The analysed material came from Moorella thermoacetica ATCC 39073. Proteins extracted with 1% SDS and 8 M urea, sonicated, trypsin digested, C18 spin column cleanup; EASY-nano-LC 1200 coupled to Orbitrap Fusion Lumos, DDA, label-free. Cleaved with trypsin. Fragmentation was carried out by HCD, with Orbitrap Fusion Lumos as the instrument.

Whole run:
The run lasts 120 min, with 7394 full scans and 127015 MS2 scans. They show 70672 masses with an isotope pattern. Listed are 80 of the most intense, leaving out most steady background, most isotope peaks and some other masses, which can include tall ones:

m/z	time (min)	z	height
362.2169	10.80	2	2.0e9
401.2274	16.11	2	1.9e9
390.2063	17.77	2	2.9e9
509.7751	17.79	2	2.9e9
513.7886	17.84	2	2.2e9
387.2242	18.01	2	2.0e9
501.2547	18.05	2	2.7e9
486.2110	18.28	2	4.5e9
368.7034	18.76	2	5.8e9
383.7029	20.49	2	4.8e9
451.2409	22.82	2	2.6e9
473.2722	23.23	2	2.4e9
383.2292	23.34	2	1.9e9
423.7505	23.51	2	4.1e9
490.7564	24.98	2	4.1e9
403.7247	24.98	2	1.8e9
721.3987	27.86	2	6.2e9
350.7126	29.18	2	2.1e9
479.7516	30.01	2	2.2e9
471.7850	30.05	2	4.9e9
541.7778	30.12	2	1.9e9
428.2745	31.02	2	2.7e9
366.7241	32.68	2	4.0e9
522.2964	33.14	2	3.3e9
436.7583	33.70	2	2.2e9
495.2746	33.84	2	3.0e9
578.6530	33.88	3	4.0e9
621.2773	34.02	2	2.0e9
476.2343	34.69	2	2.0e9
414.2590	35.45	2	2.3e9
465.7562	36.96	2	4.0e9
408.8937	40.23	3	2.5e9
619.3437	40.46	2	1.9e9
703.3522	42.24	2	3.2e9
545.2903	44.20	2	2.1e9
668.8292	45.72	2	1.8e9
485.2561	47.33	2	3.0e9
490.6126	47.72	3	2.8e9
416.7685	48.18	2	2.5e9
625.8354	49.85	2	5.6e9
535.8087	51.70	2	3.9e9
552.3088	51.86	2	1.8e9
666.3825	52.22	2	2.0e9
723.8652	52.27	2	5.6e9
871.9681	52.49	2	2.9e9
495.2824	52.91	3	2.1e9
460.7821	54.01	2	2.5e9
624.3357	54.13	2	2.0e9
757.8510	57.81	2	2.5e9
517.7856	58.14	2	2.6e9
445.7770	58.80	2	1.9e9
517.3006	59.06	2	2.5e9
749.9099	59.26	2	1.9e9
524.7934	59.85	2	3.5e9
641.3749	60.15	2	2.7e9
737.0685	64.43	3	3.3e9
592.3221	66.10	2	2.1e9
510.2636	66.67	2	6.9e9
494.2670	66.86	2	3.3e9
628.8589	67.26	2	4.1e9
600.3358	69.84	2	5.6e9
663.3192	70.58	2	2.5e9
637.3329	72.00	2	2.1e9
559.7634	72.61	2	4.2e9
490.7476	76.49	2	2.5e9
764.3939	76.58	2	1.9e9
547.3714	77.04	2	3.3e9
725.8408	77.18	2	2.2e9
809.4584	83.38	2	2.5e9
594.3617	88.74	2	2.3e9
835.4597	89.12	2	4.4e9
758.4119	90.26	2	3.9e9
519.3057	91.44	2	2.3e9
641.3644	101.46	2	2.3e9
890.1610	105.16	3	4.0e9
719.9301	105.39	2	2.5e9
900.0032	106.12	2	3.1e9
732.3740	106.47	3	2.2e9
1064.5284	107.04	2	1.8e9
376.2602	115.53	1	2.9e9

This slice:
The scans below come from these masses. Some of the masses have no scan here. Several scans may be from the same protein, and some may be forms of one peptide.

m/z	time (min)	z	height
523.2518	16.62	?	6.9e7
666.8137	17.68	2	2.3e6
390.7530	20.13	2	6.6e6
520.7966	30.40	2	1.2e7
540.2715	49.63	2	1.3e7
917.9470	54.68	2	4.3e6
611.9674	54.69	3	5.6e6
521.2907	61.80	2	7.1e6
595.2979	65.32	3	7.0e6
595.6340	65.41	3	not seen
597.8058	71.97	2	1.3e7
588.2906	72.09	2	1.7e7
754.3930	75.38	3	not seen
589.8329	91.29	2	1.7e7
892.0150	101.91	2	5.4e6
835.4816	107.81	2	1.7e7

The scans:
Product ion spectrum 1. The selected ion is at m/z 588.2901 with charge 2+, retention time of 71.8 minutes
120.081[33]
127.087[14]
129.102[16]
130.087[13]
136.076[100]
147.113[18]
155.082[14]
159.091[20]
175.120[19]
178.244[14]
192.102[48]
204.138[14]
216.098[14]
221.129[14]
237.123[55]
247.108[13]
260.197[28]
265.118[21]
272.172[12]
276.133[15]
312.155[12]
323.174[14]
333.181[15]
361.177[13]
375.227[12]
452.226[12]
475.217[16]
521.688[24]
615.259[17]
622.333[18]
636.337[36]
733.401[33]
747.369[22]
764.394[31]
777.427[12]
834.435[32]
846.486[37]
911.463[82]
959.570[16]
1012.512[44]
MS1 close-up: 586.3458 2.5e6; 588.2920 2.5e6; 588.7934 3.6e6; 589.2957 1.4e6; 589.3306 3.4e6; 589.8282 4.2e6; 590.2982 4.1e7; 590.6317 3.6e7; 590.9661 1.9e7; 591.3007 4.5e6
Peak annotations:
136.076 → imm. Y
911.463 → y_7
237.123 → a_2
1012.512 → y_8
636.337 → y_5
120.081 → imm. F
764.394 → y_6
260.197 → y_2
747.369 → y_6-NH3
265.118 → b_2
147.113 → y_1
129.102 → y_1-H2O
276.133 → int. FQ
130.087 → y_1-NH3
247.108 → b_2-H2O
375.227 → y_3
Peptide: YTFQNFDLK
Reliability: 0.99
Source protein: Replicative DNA helicase loader DnaI (Moth_1184, Q2RJ91)

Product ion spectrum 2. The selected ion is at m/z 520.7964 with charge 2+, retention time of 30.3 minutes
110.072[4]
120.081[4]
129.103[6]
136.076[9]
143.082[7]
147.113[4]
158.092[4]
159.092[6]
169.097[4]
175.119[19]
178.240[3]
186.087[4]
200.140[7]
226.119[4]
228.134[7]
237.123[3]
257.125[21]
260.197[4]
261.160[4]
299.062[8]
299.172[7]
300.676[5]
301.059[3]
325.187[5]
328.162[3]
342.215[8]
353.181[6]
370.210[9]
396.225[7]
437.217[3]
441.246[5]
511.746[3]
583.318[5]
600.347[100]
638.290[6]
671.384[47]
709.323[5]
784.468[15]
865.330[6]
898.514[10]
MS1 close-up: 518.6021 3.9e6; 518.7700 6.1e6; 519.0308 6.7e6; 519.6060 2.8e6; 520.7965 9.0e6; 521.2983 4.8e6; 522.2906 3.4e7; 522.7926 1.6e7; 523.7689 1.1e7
Peak annotations:
600.347 → y_5
671.384 → y_6
257.125 → b_3
175.119 → y_1
784.468 → y_7
898.514 → y_8
370.210 → b_4
342.215 → a_4
228.134 → int. NL
200.140 → int. NL-CO
396.225 → int. NLAP
143.082 → b_2
299.172 → int. ANL
353.181 → b_4-NH3
441.246 → b_5
300.676 → y_5++
583.318 → y_5-NH3
158.092 → y_1-NH3
169.097 → int. AP
186.087 → int. AN
226.119 → int. PQ
Peptide: AANLAPQLSR
Reliability: 0.99
Source protein: Replicative DNA helicase loader DnaI (Moth_1184, Q2RJ91)

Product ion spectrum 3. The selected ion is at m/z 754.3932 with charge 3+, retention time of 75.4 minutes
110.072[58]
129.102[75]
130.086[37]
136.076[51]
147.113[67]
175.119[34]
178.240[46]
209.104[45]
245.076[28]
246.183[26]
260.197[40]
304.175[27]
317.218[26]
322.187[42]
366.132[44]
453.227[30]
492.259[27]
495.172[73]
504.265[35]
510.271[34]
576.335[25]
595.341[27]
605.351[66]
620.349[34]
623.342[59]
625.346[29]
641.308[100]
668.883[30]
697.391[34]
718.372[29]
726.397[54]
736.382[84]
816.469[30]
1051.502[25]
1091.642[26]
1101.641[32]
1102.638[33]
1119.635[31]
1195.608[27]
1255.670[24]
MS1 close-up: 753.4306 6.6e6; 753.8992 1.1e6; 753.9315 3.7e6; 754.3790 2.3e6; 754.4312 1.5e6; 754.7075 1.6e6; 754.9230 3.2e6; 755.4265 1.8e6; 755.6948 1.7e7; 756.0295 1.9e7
Peak annotations: none made
Peptide: no confident match

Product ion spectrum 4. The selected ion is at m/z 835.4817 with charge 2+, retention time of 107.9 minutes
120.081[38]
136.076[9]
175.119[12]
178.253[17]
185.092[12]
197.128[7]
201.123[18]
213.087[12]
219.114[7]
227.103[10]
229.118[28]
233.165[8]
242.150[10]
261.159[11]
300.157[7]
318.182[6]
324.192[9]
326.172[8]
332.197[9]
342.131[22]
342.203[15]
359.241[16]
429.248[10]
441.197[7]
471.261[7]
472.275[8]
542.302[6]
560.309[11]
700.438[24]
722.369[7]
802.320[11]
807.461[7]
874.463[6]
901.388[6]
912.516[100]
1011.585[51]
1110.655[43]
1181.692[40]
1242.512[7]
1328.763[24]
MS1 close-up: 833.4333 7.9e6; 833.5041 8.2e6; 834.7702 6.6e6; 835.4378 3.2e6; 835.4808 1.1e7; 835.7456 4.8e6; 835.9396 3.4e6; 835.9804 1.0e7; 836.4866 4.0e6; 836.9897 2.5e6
Peak annotations:
912.516 → y_8
1011.585 → y_9
1110.655 → y_10
1181.692 → y_11
120.081 → imm. F
229.118 → b_2
1328.763 → y_12
700.438 → y_6
201.123 → a_2
359.241 → y_3
342.203 → b_3
213.087 → int. PD
175.119 → y_1
185.092 → int. PD-CO
560.309 → b_5
261.159 → int. LF
324.192 → b_3-H2O
332.197 → int. LFA
233.165 → int. LF-CO
326.172 → int. PDL
219.114 → int. FA
300.157 → int. LDA
471.261 → b_4-H2O
197.128 → int. VP
542.302 → b_5-H2O
318.182 → int. FAV
Peptide: EVLFAVVPDLLDALR
Reliability: 0.50
Also possible: EVLFAVVPDLLDAIR (0.50)
Mass alone cannot separate the I and L versions.
Source protein: Replicative DNA helicase loader DnaI (Moth_1184, Q2RJ91)

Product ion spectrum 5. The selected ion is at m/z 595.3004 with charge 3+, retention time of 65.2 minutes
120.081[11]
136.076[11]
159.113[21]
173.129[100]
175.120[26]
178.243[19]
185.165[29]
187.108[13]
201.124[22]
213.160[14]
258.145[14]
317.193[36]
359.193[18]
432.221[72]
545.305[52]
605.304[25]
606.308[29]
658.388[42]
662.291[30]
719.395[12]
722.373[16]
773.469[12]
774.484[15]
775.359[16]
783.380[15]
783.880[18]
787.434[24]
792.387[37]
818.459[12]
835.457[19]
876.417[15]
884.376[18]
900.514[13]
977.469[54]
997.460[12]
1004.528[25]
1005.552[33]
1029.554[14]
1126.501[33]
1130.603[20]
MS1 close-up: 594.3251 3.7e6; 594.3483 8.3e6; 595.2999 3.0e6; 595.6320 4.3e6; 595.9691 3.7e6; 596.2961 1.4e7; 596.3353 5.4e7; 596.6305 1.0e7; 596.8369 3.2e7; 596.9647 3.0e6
Peak annotations:
173.129 → a_2
432.221 → y_4
545.305 → y_5
658.388 → y_6
792.387 → y_14++
317.193 → y_3
1126.501 → b_10
175.120 → y_1
787.434 → y_7
201.124 → b_2
1130.603 → y_10
783.880 → y_14-NH3++
884.376 → b_8
783.380 → y_14-H2O++
1029.554 → y_9
900.514 → y_8
997.460 → b_9
Peptide: SLDNSHTELELIDAAR
Reliability: 0.99
Source protein: Replicative DNA helicase loader DnaI (Moth_1184, Q2RJ91)

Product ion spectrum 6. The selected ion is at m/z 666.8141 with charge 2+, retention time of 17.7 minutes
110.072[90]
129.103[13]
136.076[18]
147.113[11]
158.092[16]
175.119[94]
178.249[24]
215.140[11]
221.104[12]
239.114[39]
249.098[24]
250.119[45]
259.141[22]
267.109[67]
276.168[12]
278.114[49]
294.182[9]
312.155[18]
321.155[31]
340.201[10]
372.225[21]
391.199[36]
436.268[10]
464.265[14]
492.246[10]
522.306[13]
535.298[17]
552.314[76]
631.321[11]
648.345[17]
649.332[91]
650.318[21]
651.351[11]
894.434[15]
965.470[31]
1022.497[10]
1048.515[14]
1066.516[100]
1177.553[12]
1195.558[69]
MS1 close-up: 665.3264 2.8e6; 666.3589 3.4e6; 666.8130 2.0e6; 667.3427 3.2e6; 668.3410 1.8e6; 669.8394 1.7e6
Peak annotations:
1066.516 → y_9
175.119 → y_1
110.072 → imm. H
1195.558 → y_10
267.109 → b_2
239.114 → a_2
965.470 → y_8
249.098 → b_2-H2O
136.076 → imm. Y
158.092 → y_1-NH3
894.434 → y_7
1048.515 → y_9-H2O
522.306 → y_4
1177.553 → y_10-H2O
651.351 → y_5
Peptide: HETANEELYAR
Reliability: 0.99
Source protein: Iron-only hydrogenase maturation protein HydE (Moth_1735, Q2RHQ3)

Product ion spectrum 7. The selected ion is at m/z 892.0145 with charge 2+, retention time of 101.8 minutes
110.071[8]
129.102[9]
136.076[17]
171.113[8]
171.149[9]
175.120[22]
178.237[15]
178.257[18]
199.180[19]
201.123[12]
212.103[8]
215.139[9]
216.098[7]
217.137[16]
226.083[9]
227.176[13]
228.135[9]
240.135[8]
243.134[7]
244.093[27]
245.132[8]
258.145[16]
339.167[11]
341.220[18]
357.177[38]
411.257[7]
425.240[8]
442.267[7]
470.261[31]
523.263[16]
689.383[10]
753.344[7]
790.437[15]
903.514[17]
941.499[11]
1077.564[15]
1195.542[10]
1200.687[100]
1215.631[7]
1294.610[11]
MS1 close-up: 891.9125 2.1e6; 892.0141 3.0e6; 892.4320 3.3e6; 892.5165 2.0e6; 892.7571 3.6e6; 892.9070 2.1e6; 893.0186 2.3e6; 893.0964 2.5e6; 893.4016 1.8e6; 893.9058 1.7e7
Peak annotations:
1200.687 → y_11
357.177 → int. INE
470.261 → b_4
199.180 → a_2
341.220 → b_3
903.514 → y_8
790.437 → y_7
227.176 → b_2
339.167 → int. INE-H2O
689.383 → y_6
129.102 → y_1-H2O
442.267 → a_4
Peptide: LINELPTVITSNLDLK
Reliability: 0.90
Source protein: Replicative DNA helicase loader DnaI (Moth_1184, Q2RJ91)

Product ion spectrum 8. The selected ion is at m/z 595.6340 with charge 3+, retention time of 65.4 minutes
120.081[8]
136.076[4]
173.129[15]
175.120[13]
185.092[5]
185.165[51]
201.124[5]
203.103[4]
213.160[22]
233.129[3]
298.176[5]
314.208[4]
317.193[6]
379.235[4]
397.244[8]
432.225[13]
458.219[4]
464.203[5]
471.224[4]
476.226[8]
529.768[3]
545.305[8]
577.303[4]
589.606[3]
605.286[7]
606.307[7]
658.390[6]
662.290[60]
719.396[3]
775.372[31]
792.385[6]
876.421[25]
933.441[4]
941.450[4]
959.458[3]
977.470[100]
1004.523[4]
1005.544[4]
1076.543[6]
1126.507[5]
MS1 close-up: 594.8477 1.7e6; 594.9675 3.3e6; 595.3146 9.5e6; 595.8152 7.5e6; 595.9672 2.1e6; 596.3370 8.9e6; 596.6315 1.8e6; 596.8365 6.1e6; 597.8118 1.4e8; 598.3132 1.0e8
Peak annotations:
173.129 → a_2
432.225 → y_4
175.120 → y_1
545.305 → y_5
317.193 → y_3
792.385 → y_14++
658.390 → y_6
1126.507 → b_10
201.124 → b_2
Peptide: SLDNSHTELELIDAAR via the M+1 peak
Reliability: 0.90
Source protein: Replicative DNA helicase loader DnaI (Moth_1184, Q2RJ91)

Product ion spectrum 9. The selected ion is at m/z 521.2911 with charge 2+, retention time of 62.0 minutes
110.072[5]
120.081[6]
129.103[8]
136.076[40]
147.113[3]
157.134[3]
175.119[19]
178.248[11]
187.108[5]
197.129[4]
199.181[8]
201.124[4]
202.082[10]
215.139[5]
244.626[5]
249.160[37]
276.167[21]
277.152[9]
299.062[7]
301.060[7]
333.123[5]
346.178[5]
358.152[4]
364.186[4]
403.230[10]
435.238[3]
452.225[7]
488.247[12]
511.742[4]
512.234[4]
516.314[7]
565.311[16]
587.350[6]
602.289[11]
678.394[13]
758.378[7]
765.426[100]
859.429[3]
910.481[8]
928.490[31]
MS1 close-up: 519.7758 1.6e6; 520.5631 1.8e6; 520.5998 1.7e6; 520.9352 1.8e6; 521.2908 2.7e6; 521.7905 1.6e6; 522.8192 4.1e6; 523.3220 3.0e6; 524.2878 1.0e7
Peak annotations:
765.426 → y_6
136.076 → imm. Y
249.160 → a_2
928.490 → y_7
175.119 → y_1
565.311 → y_4
678.394 → y_5
277.152 → b_2
910.481 → y_7-H2O
452.225 → y_3
346.178 → b_3-H2O
364.186 → b_3
201.124 → int. SL
Peptide: IYSLINYR
Reliability: 0.99
Source protein: Replicative DNA helicase loader DnaI (Moth_1184, Q2RJ91)

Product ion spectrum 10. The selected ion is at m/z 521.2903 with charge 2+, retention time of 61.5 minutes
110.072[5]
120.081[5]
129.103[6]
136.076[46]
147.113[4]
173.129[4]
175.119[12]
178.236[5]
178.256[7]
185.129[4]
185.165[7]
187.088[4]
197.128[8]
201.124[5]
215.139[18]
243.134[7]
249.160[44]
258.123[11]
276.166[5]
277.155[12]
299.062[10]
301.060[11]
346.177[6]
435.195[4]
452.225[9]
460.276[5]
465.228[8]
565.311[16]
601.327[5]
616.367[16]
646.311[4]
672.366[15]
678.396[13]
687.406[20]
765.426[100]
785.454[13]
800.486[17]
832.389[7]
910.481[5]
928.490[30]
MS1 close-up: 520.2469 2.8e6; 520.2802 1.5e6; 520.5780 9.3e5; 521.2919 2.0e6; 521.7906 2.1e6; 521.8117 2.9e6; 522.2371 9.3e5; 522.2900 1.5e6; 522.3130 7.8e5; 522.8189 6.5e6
The same precursor as scan 9 and at about the same time. Recurring here: scan 9's b_2, y_1, y_3, y_4, y_5, y_6 and y_7.
Peak annotations:
765.426 → y_6
136.076 → imm. Y
249.160 → a_2
928.490 → y_7
565.311 → y_4
678.396 → y_5
175.119 → y_1
277.155 → b_2
452.225 → y_3
346.177 → b_3-H2O
201.124 → int. SL
910.481 → y_7-H2O
435.195 → y_3-NH3
173.129 → int. SL-CO
Peptide: IYSLINYR
Reliability: 0.99
Source protein: Replicative DNA helicase loader DnaI (Moth_1184, Q2RJ91)
Probably mixed in: EILAGVLAEK, 2+, precursor 521.81. Ions: y_1 147.113, b_2 243.134, y_4 460.276, y_6 616.367, y_7 687.406, y_8 800.486

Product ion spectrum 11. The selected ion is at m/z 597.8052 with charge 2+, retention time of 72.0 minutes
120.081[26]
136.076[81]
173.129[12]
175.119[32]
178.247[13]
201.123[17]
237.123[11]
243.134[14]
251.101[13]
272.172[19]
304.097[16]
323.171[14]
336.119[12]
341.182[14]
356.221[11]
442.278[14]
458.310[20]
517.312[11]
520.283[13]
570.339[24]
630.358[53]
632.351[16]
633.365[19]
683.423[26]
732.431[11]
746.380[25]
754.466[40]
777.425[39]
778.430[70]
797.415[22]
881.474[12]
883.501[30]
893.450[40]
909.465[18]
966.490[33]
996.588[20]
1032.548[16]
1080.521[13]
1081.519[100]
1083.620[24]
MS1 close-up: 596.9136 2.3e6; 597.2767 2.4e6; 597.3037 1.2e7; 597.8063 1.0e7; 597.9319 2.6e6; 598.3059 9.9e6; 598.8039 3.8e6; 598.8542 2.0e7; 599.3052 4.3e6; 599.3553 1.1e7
Peak annotations:
893.450 → y_8
175.119 → y_1
120.081 → imm. F
746.380 → y_7
517.312 → y_5
Peptide: TSIFNDLTGAR
Reliability: 0.60
Also possible: something unlisted (0.40)
Source protein: Ferrous iron transport protein B (feoB_1, A0A1J5NXV8, Neomoorella thermoacetica), if the peptide is right

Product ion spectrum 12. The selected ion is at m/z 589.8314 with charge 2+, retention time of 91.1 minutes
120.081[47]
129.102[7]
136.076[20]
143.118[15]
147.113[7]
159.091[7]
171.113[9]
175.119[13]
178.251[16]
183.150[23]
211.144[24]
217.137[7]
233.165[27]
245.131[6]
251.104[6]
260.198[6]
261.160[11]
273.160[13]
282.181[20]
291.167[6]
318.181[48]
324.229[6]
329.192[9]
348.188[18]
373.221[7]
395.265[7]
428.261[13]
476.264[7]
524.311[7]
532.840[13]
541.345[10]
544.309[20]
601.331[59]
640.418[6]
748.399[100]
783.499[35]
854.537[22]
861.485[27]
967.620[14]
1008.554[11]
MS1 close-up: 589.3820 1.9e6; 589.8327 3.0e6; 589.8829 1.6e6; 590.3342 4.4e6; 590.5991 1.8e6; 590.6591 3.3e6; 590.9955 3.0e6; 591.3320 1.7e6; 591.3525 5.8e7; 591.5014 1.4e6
Peak annotations:
748.399 → y_8
601.331 → y_7
318.181 → b_3
120.081 → imm. F
233.165 → int. LF-CO
861.485 → y_9
544.309 → y_6
348.188 → y_4
143.118 → a_2
1008.554 → y_10
261.160 → int. LF
171.113 → b_2
147.113 → y_1
129.102 → y_1-H2O
291.167 → y_3
Peptide: GLFIFGPVGSGK
Reliability: 0.99
Source protein: Replicative DNA helicase loader DnaI (Moth_1184, Q2RJ91)
Probably mixed in: LPLAPAILELK, 2+, precursor 589.38. Ions: b_2 211.144, y_2 260.198, b_3 324.229, b_4 395.265, y_7 783.499, y_8 854.537, y_9 967.620

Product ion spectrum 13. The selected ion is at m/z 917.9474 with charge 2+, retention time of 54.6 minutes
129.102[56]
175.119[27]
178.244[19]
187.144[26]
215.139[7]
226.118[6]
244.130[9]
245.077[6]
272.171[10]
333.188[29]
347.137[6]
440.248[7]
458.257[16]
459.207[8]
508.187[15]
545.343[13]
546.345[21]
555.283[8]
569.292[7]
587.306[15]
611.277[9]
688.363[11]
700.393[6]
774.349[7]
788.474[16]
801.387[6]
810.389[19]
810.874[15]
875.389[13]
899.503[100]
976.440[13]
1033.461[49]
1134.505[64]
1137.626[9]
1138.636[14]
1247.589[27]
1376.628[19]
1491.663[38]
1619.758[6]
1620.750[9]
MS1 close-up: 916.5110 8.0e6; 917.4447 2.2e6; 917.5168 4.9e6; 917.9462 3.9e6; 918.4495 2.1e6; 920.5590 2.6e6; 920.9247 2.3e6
Peak annotations:
1134.505 → y_10
1033.461 → y_9
1491.663 → y_13
333.188 → y_3
175.119 → y_1
1247.589 → y_11
187.144 → a_2
810.389 → y_14++
1376.628 → y_12
458.257 → b_4
587.306 → b_5
875.389 → y_7
976.440 → y_8
244.130 → int. KD
611.277 → y_5
1620.750 → y_14 isotope
459.207 → int. DELT
774.349 → y_6
569.292 → b_5-H2O
440.248 → b_4-H2O
215.139 → b_2
700.393 → b_6
245.077 → int. DE
1619.758 → y_14
Peptide: TLKDELTGTTYYDSAR via the M+1 peak
Reliability: 0.99
Source protein: Replicative DNA helicase loader DnaI (Moth_1184, Q2RJ91)

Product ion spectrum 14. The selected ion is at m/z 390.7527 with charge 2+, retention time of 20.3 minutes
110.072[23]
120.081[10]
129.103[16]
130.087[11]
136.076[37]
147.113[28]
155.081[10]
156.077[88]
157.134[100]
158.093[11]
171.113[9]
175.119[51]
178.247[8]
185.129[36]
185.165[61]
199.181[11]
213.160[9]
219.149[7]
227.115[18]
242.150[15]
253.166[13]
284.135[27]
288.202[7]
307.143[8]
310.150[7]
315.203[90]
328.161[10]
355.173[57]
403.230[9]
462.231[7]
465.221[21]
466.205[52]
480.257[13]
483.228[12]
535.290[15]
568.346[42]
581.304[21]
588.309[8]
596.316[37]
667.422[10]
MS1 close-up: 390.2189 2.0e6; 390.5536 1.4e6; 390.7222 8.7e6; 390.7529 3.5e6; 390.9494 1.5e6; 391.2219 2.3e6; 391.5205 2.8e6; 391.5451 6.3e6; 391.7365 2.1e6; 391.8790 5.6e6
Peak annotations:
315.203 → y_3
185.165 → a_2
568.346 → y_6
147.113 → y_1
129.103 → y_1-H2O
130.087 → y_1-NH3
667.422 → y_7
213.160 → b_2
Peptide: LVGPVPAK
Reliability: 0.98
Source protein: FAD linked oxidase-like protein (Moth_2308, Q2RG44)

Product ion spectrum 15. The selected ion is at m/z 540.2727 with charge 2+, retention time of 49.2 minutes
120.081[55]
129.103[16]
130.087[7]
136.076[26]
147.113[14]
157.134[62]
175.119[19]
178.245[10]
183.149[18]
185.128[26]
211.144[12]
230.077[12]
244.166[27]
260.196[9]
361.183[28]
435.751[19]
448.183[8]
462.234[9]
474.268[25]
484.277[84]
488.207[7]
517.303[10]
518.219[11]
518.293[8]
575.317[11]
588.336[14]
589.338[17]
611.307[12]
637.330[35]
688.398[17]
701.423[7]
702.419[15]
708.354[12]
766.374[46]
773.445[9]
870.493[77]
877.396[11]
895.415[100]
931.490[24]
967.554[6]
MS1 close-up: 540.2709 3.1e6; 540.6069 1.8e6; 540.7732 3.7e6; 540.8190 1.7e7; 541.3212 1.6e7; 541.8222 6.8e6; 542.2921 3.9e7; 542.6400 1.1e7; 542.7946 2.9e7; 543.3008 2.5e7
Peak annotations:
895.415 → y_7
157.134 → a_2
766.374 → y_6
637.330 → y_5
361.183 → y_3
136.076 → imm. Y
185.128 → b_2
474.268 → y_4
175.119 → y_1
Peptide: ALEEYLGER
Reliability: 0.99
Source protein: Replicative DNA helicase loader DnaI (Moth_1184, Q2RJ91)

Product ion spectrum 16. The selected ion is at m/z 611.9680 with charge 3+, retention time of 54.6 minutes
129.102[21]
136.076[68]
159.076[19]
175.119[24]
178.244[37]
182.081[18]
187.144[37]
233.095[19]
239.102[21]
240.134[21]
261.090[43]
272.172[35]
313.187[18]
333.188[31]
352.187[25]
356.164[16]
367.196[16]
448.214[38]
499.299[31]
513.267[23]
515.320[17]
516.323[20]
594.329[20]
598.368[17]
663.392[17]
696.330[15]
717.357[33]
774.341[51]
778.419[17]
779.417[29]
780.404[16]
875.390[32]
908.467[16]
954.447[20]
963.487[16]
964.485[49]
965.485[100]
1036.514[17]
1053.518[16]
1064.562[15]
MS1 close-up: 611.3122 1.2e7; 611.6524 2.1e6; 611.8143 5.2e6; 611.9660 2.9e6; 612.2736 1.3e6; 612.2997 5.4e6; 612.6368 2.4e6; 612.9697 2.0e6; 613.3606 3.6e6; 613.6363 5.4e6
Peak annotations:
136.076 → imm. Y
774.341 → y_6
448.214 → y_4
187.144 → a_2
875.390 → y_7
333.188 → y_3
175.119 → y_1
Peptide: TLKDELTGTTYYDSAR
Reliability: 0.90
Source protein: Replicative DNA helicase loader DnaI (Moth_1184, Q2RJ91)

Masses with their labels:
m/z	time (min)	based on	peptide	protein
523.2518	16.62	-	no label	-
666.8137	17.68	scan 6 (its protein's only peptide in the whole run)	HETANEELYAR	Iron-only hydrogenase maturation protein HydE (Q2RHQ3) (rests on one peptide)
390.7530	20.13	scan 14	LVGPVPAK	FAD linked oxidase-like protein (Q2RG44)
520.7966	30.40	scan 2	AANLAPQLSR	Replicative DNA helicase loader DnaI (Q2RJ91)
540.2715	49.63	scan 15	ALEEYLGER	Replicative DNA helicase loader DnaI (Q2RJ91)
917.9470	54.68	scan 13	TLKDELTGTTYYDSAR via the M+1 peak	Replicative DNA helicase loader DnaI (Q2RJ91)
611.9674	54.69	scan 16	TLKDELTGTTYYDSAR	Replicative DNA helicase loader DnaI (Q2RJ91)
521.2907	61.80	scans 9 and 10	IYSLINYR	Replicative DNA helicase loader DnaI (Q2RJ91)
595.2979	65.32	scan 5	SLDNSHTELELIDAAR	Replicative DNA helicase loader DnaI (Q2RJ91)
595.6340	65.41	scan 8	SLDNSHTELELIDAAR via the M+1 peak	Replicative DNA helicase loader DnaI (Q2RJ91)
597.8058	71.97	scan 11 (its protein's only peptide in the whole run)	TSIFNDLTGAR (uncertain)	Ferrous iron transport protein B (A0A1J5NXV8), if the peptide is right (rests on one peptide)
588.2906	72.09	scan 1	YTFQNFDLK	Replicative DNA helicase loader DnaI (Q2RJ91)
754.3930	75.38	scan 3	no label	-
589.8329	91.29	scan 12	GLFIFGPVGSGK	Replicative DNA helicase loader DnaI (Q2RJ91)
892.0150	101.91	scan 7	LINELPTVITSNLDLK	Replicative DNA helicase loader DnaI (Q2RJ91)
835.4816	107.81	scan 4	EVLFAVVPDLLDALR (I or L uncertain)	Replicative DNA helicase loader DnaI (Q2RJ91)

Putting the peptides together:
- Scans 1, 2, 4, 5, 7, 8, 9, 10, 12, 13, 15 and 16: 9 peptides of Replicative DNA helicase loader DnaI (Moth_1184, Q2RJ91). These scans cover residues 60-78, 83-98, 119-130, 147-161, 168-183 and 206-238 of its 270 residues.